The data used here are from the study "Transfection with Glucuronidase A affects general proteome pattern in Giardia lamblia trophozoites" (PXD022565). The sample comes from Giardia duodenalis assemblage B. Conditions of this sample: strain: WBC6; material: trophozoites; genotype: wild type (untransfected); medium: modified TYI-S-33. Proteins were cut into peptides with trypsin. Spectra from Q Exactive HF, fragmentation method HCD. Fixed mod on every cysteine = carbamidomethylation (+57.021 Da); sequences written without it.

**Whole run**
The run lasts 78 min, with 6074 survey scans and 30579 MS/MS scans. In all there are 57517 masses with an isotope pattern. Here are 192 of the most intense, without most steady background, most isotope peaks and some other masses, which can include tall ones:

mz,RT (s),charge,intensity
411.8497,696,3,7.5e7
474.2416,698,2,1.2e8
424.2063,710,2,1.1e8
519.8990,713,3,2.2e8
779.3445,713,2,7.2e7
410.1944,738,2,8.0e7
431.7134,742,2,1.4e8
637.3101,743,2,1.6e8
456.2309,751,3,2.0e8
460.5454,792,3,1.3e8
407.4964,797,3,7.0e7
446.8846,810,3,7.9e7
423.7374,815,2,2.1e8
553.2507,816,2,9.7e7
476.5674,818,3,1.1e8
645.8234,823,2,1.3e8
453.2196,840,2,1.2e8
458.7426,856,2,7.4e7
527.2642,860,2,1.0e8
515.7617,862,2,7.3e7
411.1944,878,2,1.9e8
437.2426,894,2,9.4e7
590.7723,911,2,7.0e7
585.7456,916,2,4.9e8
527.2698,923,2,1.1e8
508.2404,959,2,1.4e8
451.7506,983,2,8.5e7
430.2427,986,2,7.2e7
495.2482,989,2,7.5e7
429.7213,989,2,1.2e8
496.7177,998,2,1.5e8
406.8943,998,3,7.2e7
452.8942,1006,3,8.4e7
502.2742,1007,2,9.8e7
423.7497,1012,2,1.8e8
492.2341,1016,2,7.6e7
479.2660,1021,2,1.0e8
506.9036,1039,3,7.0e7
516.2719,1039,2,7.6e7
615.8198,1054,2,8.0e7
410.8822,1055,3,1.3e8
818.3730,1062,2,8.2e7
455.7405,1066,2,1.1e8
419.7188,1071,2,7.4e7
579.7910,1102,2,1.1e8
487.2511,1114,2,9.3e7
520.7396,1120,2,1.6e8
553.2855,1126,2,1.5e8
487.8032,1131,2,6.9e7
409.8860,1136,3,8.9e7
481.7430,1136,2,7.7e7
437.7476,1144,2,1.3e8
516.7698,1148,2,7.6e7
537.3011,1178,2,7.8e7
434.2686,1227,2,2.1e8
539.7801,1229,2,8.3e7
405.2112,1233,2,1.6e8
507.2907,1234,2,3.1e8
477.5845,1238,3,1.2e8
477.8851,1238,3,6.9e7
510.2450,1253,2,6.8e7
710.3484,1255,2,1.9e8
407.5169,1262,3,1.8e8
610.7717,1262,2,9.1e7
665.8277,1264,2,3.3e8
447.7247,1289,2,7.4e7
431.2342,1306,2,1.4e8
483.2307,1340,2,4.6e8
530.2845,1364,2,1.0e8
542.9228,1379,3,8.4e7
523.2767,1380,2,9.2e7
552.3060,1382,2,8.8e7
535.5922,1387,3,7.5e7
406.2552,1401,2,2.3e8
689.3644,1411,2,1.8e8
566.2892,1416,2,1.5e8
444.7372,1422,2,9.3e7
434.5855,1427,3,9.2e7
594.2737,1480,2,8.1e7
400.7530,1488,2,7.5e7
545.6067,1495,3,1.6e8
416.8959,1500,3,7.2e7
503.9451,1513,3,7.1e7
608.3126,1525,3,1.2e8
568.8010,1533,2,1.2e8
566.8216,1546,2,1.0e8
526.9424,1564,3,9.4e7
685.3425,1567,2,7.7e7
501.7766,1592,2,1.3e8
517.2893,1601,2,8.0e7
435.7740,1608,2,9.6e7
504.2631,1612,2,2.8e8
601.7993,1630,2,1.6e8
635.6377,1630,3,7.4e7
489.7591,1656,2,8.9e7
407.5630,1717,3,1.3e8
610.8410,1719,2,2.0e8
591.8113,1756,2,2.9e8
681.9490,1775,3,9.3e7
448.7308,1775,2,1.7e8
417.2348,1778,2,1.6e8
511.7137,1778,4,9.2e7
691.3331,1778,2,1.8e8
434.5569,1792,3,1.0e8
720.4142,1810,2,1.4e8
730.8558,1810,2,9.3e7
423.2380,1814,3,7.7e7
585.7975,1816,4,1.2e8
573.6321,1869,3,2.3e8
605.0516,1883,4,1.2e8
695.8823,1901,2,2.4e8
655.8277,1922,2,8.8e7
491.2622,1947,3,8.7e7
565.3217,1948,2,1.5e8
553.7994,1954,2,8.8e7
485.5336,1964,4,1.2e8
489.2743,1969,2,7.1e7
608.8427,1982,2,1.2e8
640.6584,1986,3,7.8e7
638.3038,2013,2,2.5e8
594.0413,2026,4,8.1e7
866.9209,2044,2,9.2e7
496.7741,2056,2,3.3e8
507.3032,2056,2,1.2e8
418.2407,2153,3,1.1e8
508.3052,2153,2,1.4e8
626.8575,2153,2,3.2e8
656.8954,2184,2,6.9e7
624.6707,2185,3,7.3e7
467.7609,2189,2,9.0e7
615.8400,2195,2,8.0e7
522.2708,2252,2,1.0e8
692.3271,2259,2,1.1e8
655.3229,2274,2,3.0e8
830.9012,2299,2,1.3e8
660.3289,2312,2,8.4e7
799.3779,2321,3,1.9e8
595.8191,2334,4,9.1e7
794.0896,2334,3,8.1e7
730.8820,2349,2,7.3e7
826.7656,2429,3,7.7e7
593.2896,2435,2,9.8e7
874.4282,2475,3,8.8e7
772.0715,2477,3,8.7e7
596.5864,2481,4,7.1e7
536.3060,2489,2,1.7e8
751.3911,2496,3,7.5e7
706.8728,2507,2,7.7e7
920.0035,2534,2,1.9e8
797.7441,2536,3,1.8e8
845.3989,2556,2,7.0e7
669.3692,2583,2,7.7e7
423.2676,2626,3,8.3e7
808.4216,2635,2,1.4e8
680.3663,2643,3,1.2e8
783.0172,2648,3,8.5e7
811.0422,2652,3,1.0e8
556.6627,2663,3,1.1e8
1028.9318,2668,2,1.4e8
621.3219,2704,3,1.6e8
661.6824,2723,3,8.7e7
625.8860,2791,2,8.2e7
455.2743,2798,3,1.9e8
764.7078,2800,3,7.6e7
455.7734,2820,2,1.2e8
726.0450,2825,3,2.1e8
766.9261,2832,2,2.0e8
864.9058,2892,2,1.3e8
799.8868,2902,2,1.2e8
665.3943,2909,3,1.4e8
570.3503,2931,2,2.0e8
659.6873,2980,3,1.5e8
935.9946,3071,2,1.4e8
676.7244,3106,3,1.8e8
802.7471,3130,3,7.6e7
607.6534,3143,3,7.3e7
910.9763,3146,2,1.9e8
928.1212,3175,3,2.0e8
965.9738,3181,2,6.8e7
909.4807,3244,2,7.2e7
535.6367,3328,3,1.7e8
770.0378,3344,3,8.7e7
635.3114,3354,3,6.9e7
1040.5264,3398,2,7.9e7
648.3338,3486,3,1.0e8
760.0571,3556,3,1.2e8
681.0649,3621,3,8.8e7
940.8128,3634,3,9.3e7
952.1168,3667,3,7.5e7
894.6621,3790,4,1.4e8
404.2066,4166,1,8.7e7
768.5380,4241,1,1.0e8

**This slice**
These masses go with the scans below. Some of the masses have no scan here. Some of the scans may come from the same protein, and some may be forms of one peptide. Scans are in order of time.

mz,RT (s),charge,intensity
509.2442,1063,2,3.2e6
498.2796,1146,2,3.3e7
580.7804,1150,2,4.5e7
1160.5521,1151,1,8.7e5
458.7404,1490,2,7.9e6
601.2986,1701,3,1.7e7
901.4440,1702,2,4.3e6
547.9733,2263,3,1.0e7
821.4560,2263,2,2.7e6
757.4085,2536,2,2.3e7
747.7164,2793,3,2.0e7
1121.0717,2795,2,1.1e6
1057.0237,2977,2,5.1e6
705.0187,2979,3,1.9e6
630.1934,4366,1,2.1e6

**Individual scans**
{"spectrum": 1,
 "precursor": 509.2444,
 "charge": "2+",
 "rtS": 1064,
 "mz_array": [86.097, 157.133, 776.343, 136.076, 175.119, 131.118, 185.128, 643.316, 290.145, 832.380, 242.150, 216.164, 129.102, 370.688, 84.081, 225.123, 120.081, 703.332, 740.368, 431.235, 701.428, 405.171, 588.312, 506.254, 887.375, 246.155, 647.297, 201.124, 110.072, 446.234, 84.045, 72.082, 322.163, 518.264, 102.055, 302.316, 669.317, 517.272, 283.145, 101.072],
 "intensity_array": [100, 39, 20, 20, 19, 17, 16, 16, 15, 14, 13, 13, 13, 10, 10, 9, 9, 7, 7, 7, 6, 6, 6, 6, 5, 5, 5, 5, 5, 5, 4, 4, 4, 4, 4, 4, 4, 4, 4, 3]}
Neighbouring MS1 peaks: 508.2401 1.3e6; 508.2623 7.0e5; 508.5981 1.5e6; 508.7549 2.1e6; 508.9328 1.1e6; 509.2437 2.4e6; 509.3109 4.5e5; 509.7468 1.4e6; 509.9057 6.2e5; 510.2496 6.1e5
Ions assigned: {"y1 +R": 175.119, "y2 +D": 290.145, "y3 +D": 405.171, "y4 +L": 518.264, "y5 +E": 647.297, "y6 +E": 776.343, "b2 +LQ": 242.150, "y7-NH3": 887.375, "b2-NH3": 225.123, "imm(E-H2O)": 84.045, "imm(L/I)": 86.097, "imm(Q)": 101.072, "imm(E)": 102.055}
Best match: LQEELDDR
Estimated confidence: 99%
Protein: Axoneme-associated protein GASP-180 (QR46_0643, A0A132NZ22)

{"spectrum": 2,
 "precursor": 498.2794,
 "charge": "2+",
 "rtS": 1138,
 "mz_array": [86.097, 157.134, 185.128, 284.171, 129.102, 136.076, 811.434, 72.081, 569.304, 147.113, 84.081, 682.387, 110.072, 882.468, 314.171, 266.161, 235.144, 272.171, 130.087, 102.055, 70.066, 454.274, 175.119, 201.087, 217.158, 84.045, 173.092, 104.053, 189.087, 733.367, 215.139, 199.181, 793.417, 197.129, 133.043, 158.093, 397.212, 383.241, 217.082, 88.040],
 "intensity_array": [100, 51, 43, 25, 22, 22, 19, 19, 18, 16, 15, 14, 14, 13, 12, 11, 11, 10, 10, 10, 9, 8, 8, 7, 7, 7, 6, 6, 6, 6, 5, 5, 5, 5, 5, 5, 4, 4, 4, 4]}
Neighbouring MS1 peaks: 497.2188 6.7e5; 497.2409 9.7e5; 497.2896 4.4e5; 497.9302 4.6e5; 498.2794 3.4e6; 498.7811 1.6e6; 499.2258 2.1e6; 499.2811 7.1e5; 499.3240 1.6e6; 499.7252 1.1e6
Ions assigned: {"y1 +K": 147.113, "y2 +H": 284.171, "y3 +V": 383.241, "y4 +A": 454.274, "y5 +D": 569.304, "y6 +I": 682.387, "y7 +E": 811.434, "y8 +A": 882.468, "b2 +LA": 185.128, "b3 +E": 314.171, "y1-H2O": 129.102, "y1-NH3": 130.087, "y2-H2O": 266.161, "y7-H2O": 793.417, "y7-H2O^2": 397.212, "a2": 157.134, "int(AE-CO)": 173.092, "int(AE)": 201.087, "imm(V)": 72.081, "imm(E-H2O)": 84.045, "imm(K-NH3)": 84.081, "imm(L/I)": 86.097, "imm(D)": 88.040, "imm(E)": 102.055, "imm(H)": 110.072}
Best match: LAEIDAVHK
Estimated confidence: 99%
Protein: Axoneme-associated protein GASP-180 (QR46_0643, A0A132NZ22)

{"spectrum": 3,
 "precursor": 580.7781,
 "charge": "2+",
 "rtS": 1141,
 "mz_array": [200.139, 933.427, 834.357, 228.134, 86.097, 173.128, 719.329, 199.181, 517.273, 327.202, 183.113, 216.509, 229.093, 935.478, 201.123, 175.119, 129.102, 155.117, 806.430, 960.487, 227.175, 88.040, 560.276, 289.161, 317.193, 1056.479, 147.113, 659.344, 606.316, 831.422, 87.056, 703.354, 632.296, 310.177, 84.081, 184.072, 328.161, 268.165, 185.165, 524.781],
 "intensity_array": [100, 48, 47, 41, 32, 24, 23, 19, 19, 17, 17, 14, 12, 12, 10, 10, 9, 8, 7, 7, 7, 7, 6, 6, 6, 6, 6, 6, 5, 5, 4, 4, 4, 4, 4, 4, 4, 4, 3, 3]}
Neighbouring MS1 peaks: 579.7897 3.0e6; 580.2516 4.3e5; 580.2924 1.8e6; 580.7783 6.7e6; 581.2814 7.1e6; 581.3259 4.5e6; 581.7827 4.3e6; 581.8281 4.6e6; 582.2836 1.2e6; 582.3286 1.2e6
Ions assigned: {"y1 +R": 175.119, "y3 +AA": 317.193, "y5 +AE": 517.273, "y6 +D": 632.296, "y7 +S": 719.329, "y8 +D": 834.357, "y9 +V": 933.427, "b2 +NL": 228.134, "b3 +V": 327.202, "b3-NH3": 310.177, "a1": 87.056, "a2": 200.139, "imm(L/I)": 86.097, "imm(D)": 88.040}
Best match: NLVDSDAEAAR
Estimated confidence: 99%
Protein: Axoneme-associated protein GASP-180 (QR46_0643, A0A132NZ22)

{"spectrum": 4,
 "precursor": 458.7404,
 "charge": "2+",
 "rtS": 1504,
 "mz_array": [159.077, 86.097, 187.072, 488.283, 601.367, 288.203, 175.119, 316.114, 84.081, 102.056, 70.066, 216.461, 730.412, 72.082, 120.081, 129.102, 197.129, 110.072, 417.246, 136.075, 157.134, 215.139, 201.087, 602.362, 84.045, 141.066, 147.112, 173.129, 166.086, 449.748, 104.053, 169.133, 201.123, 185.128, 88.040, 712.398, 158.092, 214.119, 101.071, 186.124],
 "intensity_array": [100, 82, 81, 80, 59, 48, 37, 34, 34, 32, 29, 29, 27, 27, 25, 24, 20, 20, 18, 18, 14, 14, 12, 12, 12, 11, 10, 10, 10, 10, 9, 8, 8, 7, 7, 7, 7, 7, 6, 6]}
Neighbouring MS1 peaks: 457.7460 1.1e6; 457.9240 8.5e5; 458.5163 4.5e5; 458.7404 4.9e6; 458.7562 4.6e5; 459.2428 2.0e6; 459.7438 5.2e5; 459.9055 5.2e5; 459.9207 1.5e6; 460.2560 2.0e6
Ions assigned: {"y1 +R": 175.119, "y2 +L": 288.203, "y3 +E": 417.246, "y4 +A": 488.283, "y5 +I": 601.367, "y6 +E": 730.412, "b2 +DA": 187.072, "b3 +E": 316.114, "y1-NH3": 158.092, "y6-H2O": 712.398, "a1": 88.040, "a2": 159.077, "int(IA-CO)": 157.134, "int(IA)": 185.128, "int(AE)": 201.087, "imm(E-H2O)": 84.045, "imm(L/I)": 86.097, "imm(E)": 102.056}
Best match: DAEIAELR
Estimated confidence: 99%
Protein: Axoneme-associated protein GASP-180 (QR46_0643, A0A132NZ22)

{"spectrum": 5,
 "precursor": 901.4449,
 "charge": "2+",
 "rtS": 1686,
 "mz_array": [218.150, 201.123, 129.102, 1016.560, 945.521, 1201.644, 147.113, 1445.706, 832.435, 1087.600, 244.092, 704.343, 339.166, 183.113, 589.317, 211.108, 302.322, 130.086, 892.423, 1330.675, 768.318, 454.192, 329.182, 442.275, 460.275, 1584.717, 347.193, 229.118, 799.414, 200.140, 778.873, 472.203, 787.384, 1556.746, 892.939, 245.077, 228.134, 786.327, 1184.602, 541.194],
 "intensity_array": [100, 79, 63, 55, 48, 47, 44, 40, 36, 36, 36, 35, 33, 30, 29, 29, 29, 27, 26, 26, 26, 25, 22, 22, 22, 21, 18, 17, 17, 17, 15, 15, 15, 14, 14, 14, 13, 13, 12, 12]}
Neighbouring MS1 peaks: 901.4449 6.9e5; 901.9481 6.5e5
Ions assigned: {"y1 +K": 147.113, "y2 +A": 218.150, "y3 +E": 347.193, "y4 +L": 460.275, "y5 +E": 589.317, "y6 +D": 704.343, "y7 +K": 832.435, "y8 +L": 945.521, "y9 +A": 1016.560, "y10 +A": 1087.600, "y11 +N": 1201.644, "y12 +E": 1330.675, "y13 +D": 1445.706, "y14^2 +Q": 787.384, "b2 +EV": 229.118, "b4 +QD": 472.203, "b7 +ENA": 786.327, "b14": 1584.717, "y1-H2O": 129.102, "y1-NH3": 130.086, "y2-H2O": 200.140, "y11-NH3": 1184.602, "y14-NH3": 1556.746, "y14-NH3^2": 778.873, "b2-H2O": 211.108, "b3-H2O": 339.166, "b4-H2O": 454.192, "b7-H2O": 768.318, "a2": 201.123, "a3": 329.182, "precursor-H2O^2": 892.423, "precursor-NH3^2": 892.939, "int(VQ)": 228.134, "int(QD)": 244.092, "int(DE)": 245.077}
Best match: EVQDENAALKDELEAK
Estimated confidence: 99%
Protein: Axoneme-associated protein GASP-180 (QR46_0643, A0A132NZ22)

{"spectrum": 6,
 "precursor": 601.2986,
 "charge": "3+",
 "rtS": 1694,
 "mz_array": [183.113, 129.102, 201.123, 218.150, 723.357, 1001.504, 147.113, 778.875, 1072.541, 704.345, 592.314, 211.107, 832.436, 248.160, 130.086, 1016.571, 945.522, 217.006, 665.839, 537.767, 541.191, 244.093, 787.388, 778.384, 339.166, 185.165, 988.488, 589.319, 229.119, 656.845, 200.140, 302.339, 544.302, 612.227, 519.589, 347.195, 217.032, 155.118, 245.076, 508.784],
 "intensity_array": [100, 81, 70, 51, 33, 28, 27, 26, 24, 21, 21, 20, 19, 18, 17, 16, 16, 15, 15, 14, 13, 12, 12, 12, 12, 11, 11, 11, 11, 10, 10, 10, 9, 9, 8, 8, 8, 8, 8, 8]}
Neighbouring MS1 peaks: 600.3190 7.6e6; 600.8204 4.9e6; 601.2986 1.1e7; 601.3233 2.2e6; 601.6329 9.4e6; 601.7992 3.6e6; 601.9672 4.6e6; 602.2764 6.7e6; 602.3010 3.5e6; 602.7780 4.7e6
Same neutral mass as scan 5, at another charge and at about the same time. Recurring here: that scan's y2, y3, y5, y6, y7, y8, y9 and y14^2.
Ions assigned: {"y1 +K": 147.113, "y2 +A": 218.150, "y3 +E": 347.195, "y5 +EL": 589.319, "y6 +D": 704.345, "y7 +K": 832.436, "y8 +L": 945.522, "y9 +A": 1016.571, "y9^2": 508.784, "y10^2 +A": 544.302, "y12^2 +EN": 665.839, "y13^2 +D": 723.357, "y14^2 +Q": 787.388, "b2 +EV": 229.119, "y1-H2O": 129.102, "y1-NH3": 130.086, "y2-H2O": 200.140, "y11-H2O^2": 592.314, "y12-H2O^2": 656.845, "y14-H2O^2": 778.384, "y14-NH3^2": 778.875, "b2-H2O": 211.107, "b3-H2O": 339.166, "a2": 201.123, "int(QD)": 244.093, "int(DE)": 245.076}
Best match: EVQDENAALKDELEAK
Estimated confidence: 99%
Protein: Axoneme-associated protein GASP-180 (QR46_0643, A0A132NZ22)

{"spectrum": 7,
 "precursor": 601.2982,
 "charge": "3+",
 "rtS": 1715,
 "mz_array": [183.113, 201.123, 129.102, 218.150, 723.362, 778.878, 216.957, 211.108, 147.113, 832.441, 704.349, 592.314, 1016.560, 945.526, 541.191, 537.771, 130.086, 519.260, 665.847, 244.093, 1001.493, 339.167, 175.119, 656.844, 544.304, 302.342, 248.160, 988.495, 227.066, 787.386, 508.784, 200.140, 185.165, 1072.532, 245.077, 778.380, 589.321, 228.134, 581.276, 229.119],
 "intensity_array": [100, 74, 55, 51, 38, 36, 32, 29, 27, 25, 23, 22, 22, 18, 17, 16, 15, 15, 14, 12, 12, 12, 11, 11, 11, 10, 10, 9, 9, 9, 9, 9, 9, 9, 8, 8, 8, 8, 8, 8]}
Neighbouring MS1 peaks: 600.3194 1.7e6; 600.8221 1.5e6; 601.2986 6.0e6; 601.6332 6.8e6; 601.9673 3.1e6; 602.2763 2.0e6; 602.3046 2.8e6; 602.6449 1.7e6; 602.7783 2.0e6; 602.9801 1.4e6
Same precursor as scan 6 and at about the same time. Recurring here: scan 6's y7, y8, y9, y9^2, y10^2, y12^2, y13^2 and y14^2.
Ions assigned: {"y1 +K": 147.113, "y2 +A": 218.150, "y5 +ELE": 589.321, "y6 +D": 704.349, "y7 +K": 832.441, "y8 +L": 945.526, "y9 +A": 1016.560, "y9^2": 508.784, "y10^2 +A": 544.304, "y12^2 +EN": 665.847, "y13^2 +D": 723.362, "y14^2 +Q": 787.386, "b2 +EV": 229.119, "y1-H2O": 129.102, "y1-NH3": 130.086, "y2-H2O": 200.140, "y11-H2O^2": 592.314, "y12-H2O^2": 656.844, "y14-H2O^2": 778.380, "y14-NH3^2": 778.878, "b2-H2O": 211.108, "b3-H2O": 339.167, "a2": 201.123, "int(DE-H2O)": 227.066, "int(VQ)": 228.134, "int(QD)": 244.093, "int(DE)": 245.077}
Best match: EVQDENAALKDELEAK
Estimated confidence: 99%
Protein: Axoneme-associated protein GASP-180 (QR46_0643, A0A132NZ22)

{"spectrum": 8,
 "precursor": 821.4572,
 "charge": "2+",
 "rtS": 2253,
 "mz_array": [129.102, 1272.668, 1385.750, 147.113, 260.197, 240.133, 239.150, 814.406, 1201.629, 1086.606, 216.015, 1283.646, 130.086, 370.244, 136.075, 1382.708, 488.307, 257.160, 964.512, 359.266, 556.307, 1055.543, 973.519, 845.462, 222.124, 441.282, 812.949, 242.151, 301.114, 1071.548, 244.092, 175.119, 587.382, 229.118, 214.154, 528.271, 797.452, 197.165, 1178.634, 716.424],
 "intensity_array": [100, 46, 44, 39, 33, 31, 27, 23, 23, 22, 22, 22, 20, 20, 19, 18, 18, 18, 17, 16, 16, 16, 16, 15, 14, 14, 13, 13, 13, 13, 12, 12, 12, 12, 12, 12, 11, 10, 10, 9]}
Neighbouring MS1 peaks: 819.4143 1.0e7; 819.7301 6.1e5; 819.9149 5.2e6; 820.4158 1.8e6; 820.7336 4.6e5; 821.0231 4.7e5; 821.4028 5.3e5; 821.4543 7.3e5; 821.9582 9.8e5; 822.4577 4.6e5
Ions assigned: {"y1 +K": 147.113, "y2 +L": 260.197, "y3 +V": 359.266, "y4 +E": 488.307, "y5 +V": 587.382, "y6 +E": 716.424, "y7 +E": 845.462, "y8 +Q": 973.519, "y9 +L": 1086.606, "y10 +D": 1201.629, "y11 +A": 1272.668, "y12 +I": 1385.750, "b2 +KQ": 257.160, "b3 +I": 370.244, "b4 +A": 441.282, "b5 +D": 556.307, "b7 +LQ": 797.452, "b9 +EE": 1055.543, "b9^2": 528.271, "b11 +VE": 1283.646, "b12 +V": 1382.708, "y1-H2O": 129.102, "y1-NH3": 130.086, "b2-H2O": 239.150, "b2-NH3": 240.133, "precursor-NH3^2": 812.949, "int(QI-CO)": 214.154, "int(DL)": 229.118, "int(QI)": 242.151}
Best match: KQIADLQEEVEVLK
Estimated confidence: 99%
Protein: Axoneme-associated protein GASP-180 (QR46_0643, A0A132NZ22)

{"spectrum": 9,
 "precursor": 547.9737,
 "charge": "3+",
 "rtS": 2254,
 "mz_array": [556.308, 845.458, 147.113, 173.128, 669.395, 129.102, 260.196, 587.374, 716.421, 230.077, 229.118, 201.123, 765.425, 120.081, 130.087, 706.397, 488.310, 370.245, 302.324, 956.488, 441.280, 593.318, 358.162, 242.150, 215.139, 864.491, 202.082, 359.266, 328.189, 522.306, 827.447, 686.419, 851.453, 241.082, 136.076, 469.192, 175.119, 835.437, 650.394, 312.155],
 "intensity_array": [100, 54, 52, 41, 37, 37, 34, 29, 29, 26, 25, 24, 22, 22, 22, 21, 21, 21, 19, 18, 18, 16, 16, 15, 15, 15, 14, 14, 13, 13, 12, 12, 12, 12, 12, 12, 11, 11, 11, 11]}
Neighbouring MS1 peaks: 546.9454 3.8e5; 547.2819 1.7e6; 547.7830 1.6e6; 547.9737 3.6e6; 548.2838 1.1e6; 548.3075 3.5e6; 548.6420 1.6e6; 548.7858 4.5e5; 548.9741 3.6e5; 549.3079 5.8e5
Same neutral mass as scan 8, at another charge and at about the same time. Recurring here: scan 8's b5, y1, y2, y3, y4, y5, y6 and y7.
Ions assigned: {"y1 +K": 147.113, "y2 +L": 260.196, "y3 +V": 359.266, "y4 +E": 488.310, "y5 +V": 587.374, "y6 +E": 716.421, "y7 +E": 845.458, "b3 +KQI": 370.245, "b4 +A": 441.280, "b5 +D": 556.308, "b6 +L": 669.395, "y1-H2O": 129.102, "y1-NH3": 130.087, "y7-H2O": 827.447, "y8-NH3": 956.488, "b2-H2O^2": 120.081, "int(DL-CO)": 201.123, "int(DL)": 229.118, "int(QI)": 242.150, "int(VEV)": 328.189, "int(EEV)": 358.162}
Best match: KQIADLQEEVEVLK
Estimated confidence: 99%
Protein: Axoneme-associated protein GASP-180 (QR46_0643, A0A132NZ22)

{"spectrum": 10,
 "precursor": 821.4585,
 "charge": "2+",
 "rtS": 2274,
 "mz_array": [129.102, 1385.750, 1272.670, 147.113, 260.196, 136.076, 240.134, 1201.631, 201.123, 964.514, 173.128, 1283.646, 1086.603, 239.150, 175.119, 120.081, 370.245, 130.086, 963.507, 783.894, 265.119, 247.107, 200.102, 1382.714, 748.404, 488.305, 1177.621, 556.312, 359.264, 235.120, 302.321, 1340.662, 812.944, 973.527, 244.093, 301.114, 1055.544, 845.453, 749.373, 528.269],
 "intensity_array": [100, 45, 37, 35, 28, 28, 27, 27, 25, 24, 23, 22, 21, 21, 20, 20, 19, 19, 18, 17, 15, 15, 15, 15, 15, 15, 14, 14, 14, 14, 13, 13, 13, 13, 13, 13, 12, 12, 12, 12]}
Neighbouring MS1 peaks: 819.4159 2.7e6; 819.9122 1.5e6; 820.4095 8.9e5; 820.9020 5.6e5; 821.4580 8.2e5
Same precursor as scan 8 and at about the same time. The peaks in common include that scan's y3, y4, y7, y8, y9, y10, y11 and y12.
Ions assigned: {"y1 +K": 147.113, "y2 +L": 260.196, "y3 +V": 359.264, "y4 +E": 488.305, "y7 +EEV": 845.453, "y8 +Q": 973.527, "y9 +L": 1086.603, "y10 +D": 1201.631, "y11 +A": 1272.670, "y12 +I": 1385.750, "b3 +KQI": 370.245, "b5 +AD": 556.312, "b9": 1055.544, "b9^2": 528.269, "b11 +VE": 1283.646, "b12 +V": 1382.714, "b13^2 +L": 748.404, "y1-H2O": 129.102, "y1-NH3": 130.086, "b2-H2O": 239.150, "b2-NH3": 240.134, "precursor-NH3^2": 812.944}
Best match: KQIADLQEEVEVLK
Estimated confidence: 99%
Protein: Axoneme-associated protein GASP-180 (QR46_0643, A0A132NZ22)

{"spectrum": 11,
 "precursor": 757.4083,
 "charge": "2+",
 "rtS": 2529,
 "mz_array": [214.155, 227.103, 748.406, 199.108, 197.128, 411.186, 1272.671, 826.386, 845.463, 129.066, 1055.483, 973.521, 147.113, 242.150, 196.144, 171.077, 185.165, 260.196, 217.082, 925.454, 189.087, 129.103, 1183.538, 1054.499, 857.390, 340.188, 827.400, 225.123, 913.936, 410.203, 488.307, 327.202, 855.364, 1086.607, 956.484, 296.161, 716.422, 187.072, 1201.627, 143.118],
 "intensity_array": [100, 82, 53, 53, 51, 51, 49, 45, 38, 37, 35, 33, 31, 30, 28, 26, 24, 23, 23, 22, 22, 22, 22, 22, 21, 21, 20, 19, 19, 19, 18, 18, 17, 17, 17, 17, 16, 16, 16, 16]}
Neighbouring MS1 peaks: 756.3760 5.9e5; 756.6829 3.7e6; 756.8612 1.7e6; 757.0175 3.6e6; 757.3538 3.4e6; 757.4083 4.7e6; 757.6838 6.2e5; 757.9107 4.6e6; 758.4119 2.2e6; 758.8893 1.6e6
Relative to scan 9, the neutral mass is about 128.10 Da lighter. Recurring here: that scan's y1, y2, y4, y6 and y7. Shifted by that mass: that scan's b3 to 242.150 (b2 here).
Ions assigned: {"y1 +K": 147.113, "y2 +L": 260.196, "y4 +EV": 488.307, "y6 +EV": 716.422, "y7 +E": 845.463, "y8 +Q": 973.521, "y9 +L": 1086.607, "y10 +D": 1201.627, "y11 +A": 1272.671, "b2 +QI": 242.150, "y1-H2O": 129.103, "y8-NH3": 956.484, "b2-NH3": 225.123, "b3-NH3": 296.161, "b4-H2O": 410.203, "b4-NH3": 411.186, "a2": 214.155, "precursor-H2O^2": 748.406, "int(AD)": 187.072}
Best match: QIADLQEEVEVLK
Estimated confidence: 99%
Protein: Axoneme-associated protein GASP-180 (QR46_0643, A0A132NZ22)
Looks chimeric with: TDPELTADELEEVCEAYRK/3 at m/z 756.68, with b2 217.082, y6 826.386, y7 925.454, y8 1054.499, y9 1183.538

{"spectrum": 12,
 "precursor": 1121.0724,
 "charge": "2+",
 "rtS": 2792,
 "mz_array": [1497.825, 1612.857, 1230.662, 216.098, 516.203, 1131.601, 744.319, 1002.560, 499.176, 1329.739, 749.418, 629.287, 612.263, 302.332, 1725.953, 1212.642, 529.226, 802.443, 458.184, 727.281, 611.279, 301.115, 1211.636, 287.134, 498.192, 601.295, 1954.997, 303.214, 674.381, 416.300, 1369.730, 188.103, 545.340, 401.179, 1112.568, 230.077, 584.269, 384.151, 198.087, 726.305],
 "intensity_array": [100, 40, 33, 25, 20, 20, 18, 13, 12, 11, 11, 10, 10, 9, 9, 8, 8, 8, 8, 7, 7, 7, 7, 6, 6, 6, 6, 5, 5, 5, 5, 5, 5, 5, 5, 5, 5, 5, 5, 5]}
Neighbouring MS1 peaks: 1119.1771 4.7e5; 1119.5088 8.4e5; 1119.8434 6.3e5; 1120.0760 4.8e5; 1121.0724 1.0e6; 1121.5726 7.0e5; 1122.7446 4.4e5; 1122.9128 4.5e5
Ions assigned: {"y2 +RK": 303.214, "y3 +L": 416.300, "y4 +E": 545.340, "y5 +E": 674.381, "y6 +Q": 802.443, "y8 +SL": 1002.560, "y9 +E": 1131.601, "y10 +V": 1230.662, "y11 +V": 1329.739, "y13 +PA": 1497.825, "y13^2": 749.418, "y14 +D": 1612.857, "y15 +I": 1725.953, "y17 +ND": 1954.997, "b2 +NT": 216.098, "b3 +A": 287.134, "b4 +N": 401.179, "b5 +D": 516.203, "b6 +I": 629.287, "b7 +D": 744.319, "y10-H2O": 1212.642, "b2-H2O": 198.087, "b4-NH3": 384.151, "b5-H2O": 498.192, "b5-NH3": 499.176, "b6-H2O": 611.279, "b6-NH3": 612.263, "b7-H2O": 726.305, "b7-NH3": 727.281, "a2": 188.103, "a6": 601.295, "precursor-NH3^2": 1112.568, "int(ND)": 230.077, "int(AND)": 301.115}
Best match: NTANDIDPAVVESLQEELRK
Estimated confidence: 99%
Protein: Axoneme-associated protein GASP-180 (QR46_0643, A0A132NZ22)

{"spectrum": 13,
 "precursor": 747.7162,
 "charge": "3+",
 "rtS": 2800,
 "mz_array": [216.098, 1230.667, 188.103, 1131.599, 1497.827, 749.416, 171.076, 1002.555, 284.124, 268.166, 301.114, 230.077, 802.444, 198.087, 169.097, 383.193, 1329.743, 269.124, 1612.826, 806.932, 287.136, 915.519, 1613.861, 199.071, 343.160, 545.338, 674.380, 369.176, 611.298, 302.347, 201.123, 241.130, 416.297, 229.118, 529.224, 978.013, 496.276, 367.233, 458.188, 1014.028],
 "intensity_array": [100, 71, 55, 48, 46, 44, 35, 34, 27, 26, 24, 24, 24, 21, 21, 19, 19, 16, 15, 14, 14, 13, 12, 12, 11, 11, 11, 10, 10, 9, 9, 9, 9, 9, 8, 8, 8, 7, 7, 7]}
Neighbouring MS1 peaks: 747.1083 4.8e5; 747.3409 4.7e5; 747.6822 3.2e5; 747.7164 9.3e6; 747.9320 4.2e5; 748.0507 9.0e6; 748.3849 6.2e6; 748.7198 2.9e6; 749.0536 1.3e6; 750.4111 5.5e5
The same neutral mass as scan 12, in a different charge state and at about the same time. Shared peaks include scan 12's y6, y8, y9, y10, y11, y13, y13^2 and y14.
Ions assigned: {"y3 +LRK": 416.297, "y4 +E": 545.338, "y5 +E": 674.380, "y6 +Q": 802.444, "y7 +L": 915.519, "y8 +S": 1002.555, "y9 +E": 1131.599, "y10 +V": 1230.667, "y11 +V": 1329.743, "y13 +PA": 1497.827, "y13^2": 749.416, "y14 +D": 1612.826, "y14^2": 806.932, "y17^2 +NDI": 978.013, "b2 +NT": 216.098, "b3 +A": 287.136, "b2-H2O": 198.087, "b2-NH3": 199.071, "b3-H2O": 269.124, "a2": 188.103, "int(PA)": 169.097, "int(SL)": 201.123, "int(DI)": 229.118, "int(ND)": 230.077, "int(PAV)": 268.166, "int(DPA)": 284.124, "int(AND)": 301.114, "int(NDI)": 343.160, "int(PAVV)": 367.233, "int(DPAV)": 383.193, "int(NDID)": 458.188, "int(PAVVE)": 496.276}
Best match: NTANDIDPAVVESLQEELRK
Estimated confidence: 99%
Protein: Axoneme-associated protein GASP-180 (QR46_0643, A0A132NZ22)

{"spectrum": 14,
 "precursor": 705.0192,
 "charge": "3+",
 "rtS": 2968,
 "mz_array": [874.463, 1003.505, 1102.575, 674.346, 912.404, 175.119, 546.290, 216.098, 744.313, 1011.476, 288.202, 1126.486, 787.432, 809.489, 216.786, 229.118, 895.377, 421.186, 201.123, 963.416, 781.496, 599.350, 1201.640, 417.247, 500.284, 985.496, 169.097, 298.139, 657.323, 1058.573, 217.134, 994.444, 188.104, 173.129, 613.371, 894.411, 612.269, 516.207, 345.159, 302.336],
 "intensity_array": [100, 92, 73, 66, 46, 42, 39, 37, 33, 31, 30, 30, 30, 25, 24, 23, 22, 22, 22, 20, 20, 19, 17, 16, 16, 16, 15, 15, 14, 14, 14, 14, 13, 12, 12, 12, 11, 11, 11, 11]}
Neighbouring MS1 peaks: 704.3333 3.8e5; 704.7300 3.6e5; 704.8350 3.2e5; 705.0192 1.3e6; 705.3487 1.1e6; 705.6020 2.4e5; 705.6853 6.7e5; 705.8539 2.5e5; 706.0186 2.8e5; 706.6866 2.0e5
Compared with scan 13, this peptide measures about 128.09 Da lighter. Shared peaks include that scan's b2. Moved by the same mass: scan 13's y3 to 288.202 (y2 here), y4 to 417.247 (y3 here), y5 to 546.290 (y4 here), y6 to 674.346 (y5 here), y7 to 787.432 (y6 here).
Ions assigned: {"y1 +R": 175.119, "y2 +L": 288.202, "y3 +E": 417.247, "y4 +E": 546.290, "y5 +Q": 674.346, "y6 +L": 787.432, "y7 +S": 874.463, "y8 +E": 1003.505, "y9 +V": 1102.575, "y10 +V": 1201.640, "b2 +NT": 216.098, "b5 +AND": 516.207, "b7 +ID": 744.313, "b9 +PA": 912.404, "b10 +V": 1011.476, "y5-NH3": 657.323, "y8-H2O": 985.496, "b6-NH3": 612.269, "b9-NH3": 895.377, "b10-NH3": 994.444, "a2": 188.104, "int(PA)": 169.097, "int(SL-CO)": 173.129, "int(SL)": 201.123, "int(DI)": 229.118}
Best match: NTANDIDPAVVESLQEELR
Estimated confidence: 99%
Protein: Axoneme-associated protein GASP-180 (QR46_0643, A0A132NZ22)

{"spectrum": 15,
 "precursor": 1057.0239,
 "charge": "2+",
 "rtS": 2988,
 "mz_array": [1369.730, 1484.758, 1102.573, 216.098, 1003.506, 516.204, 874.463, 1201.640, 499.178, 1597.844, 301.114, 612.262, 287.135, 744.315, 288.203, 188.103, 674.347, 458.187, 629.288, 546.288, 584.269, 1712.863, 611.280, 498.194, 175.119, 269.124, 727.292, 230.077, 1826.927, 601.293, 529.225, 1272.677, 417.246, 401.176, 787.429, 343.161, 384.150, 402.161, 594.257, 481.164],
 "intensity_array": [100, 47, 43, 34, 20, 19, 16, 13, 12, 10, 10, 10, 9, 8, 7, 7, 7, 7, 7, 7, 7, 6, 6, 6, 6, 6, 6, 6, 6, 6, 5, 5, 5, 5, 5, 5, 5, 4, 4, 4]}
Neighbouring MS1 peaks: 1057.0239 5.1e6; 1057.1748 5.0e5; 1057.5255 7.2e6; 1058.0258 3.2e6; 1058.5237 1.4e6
The same neutral mass as scan 14, at another charge and at about the same time. Recurring here: that scan's y3, y4, y5, y6, y7, y8, y9 and y10.
Ions assigned: {"y1 +R": 175.119, "y2 +L": 288.203, "y3 +E": 417.246, "y4 +E": 546.288, "y5 +Q": 674.347, "y6 +L": 787.429, "y7 +S": 874.463, "y8 +E": 1003.506, "y9 +V": 1102.573, "y10 +V": 1201.640, "y11 +A": 1272.677, "y12 +P": 1369.730, "y13 +D": 1484.758, "y14 +I": 1597.844, "y15 +D": 1712.863, "y16 +N": 1826.927, "b2 +NT": 216.098, "b3 +A": 287.135, "b4 +N": 401.176, "b5 +D": 516.204, "b6 +I": 629.288, "b7 +D": 744.315, "b3-H2O": 269.124, "b4-NH3": 384.150, "b5-H2O": 498.194, "b5-NH3": 499.178, "b6-H2O": 611.280, "b6-NH3": 612.262, "b7-NH3": 727.292, "a2": 188.103, "a6": 601.293, "int(ND)": 230.077, "int(AND)": 301.114, "int(NDI)": 343.161, "int(TAND)": 402.161, "int(NDID)": 458.187}
Best match: NTANDIDPAVVESLQEELR
Estimated confidence: 99%
Protein: Axoneme-associated protein GASP-180 (QR46_0643, A0A132NZ22)

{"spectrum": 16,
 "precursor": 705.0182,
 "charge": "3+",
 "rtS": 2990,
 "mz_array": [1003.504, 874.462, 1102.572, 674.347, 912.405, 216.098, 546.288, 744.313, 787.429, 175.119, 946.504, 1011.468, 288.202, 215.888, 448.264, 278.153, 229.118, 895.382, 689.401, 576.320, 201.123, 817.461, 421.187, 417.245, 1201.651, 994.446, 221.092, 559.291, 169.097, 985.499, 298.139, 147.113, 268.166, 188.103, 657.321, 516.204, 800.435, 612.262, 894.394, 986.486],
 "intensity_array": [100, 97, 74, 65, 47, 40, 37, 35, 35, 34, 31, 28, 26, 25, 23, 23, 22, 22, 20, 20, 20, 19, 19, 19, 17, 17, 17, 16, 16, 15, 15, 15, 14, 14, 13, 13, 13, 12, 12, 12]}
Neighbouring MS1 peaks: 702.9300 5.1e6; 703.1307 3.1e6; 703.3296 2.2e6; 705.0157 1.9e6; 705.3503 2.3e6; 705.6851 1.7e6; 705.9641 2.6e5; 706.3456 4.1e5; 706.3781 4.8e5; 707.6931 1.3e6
Same neutral mass as scan 15, in a different charge state and at about the same time. Shared peaks include that scan's y3, y4, y5, y6, y7, y8, y9 and y10.
Ions assigned: {"y1 +R": 175.119, "y2 +L": 288.202, "y3 +E": 417.245, "y4 +E": 546.288, "y5 +Q": 674.347, "y6 +L": 787.429, "y7 +S": 874.462, "y8 +E": 1003.504, "y9 +V": 1102.572, "y10 +V": 1201.651, "b2 +NT": 216.098, "b5 +AND": 516.204, "b7 +ID": 744.313, "b9 +PA": 912.405, "b10 +V": 1011.468, "y5-NH3": 657.321, "y8-H2O": 985.499, "y8-NH3": 986.486, "b6-NH3": 612.262, "b9-H2O": 894.394, "b9-NH3": 895.382, "b10-NH3": 994.446, "a2": 188.103, "int(PA)": 169.097, "int(SL)": 201.123, "int(DI)": 229.118, "int(PAV)": 268.166}
Best match: NTANDIDPAVVESLQEELR
Estimated confidence: 99%
Protein: Axoneme-associated protein GASP-180 (QR46_0643, A0A132NZ22)
Looks chimeric with: YGVGAFNVNNMEQIQGIMK/3 at m/z 705.01, with y1 147.113, b2 221.092, y2 278.153, y5 576.320, y6 689.401, y7 817.461, y8 946.504

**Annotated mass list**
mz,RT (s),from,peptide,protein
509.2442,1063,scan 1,LQEELDDR,Axoneme-associated protein GASP-180 (A0A132NZ22)
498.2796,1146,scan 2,LAEIDAVHK,Axoneme-associated protein GASP-180 (A0A132NZ22)
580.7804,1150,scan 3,NLVDSDAEAAR,Axoneme-associated protein GASP-180 (A0A132NZ22)
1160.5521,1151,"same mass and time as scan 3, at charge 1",NLVDSDAEAAR,Axoneme-associated protein GASP-180 (A0A132NZ22)
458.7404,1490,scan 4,DAEIAELR,Axoneme-associated protein GASP-180 (A0A132NZ22)
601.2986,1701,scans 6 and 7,EVQDENAALKDELEAK,Axoneme-associated protein GASP-180 (A0A132NZ22)
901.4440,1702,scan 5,EVQDENAALKDELEAK,Axoneme-associated protein GASP-180 (A0A132NZ22)
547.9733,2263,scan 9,KQIADLQEEVEVLK,Axoneme-associated protein GASP-180 (A0A132NZ22)
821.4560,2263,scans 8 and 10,KQIADLQEEVEVLK,Axoneme-associated protein GASP-180 (A0A132NZ22)
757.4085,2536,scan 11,QIADLQEEVEVLK,Axoneme-associated protein GASP-180 (A0A132NZ22)
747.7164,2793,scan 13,NTANDIDPAVVESLQEELRK,Axoneme-associated protein GASP-180 (A0A132NZ22)
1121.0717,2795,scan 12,NTANDIDPAVVESLQEELRK,Axoneme-associated protein GASP-180 (A0A132NZ22)
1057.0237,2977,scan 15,NTANDIDPAVVESLQEELR,Axoneme-associated protein GASP-180 (A0A132NZ22)
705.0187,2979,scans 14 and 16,NTANDIDPAVVESLQEELR,Axoneme-associated protein GASP-180 (A0A132NZ22)
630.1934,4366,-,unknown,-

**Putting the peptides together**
- Scans 1, 2, 3, 4, 5, 6, 7, 8, 9, 10, 11, 12, 13, 14, 15 and 16: 9 peptides of Axoneme-associated protein GASP-180 (QR46_0643, A0A132NZ22). These scans cover residues 1201-1220, 1394-1401, 1429-1444 and 1492-1533 of its 1650 residues.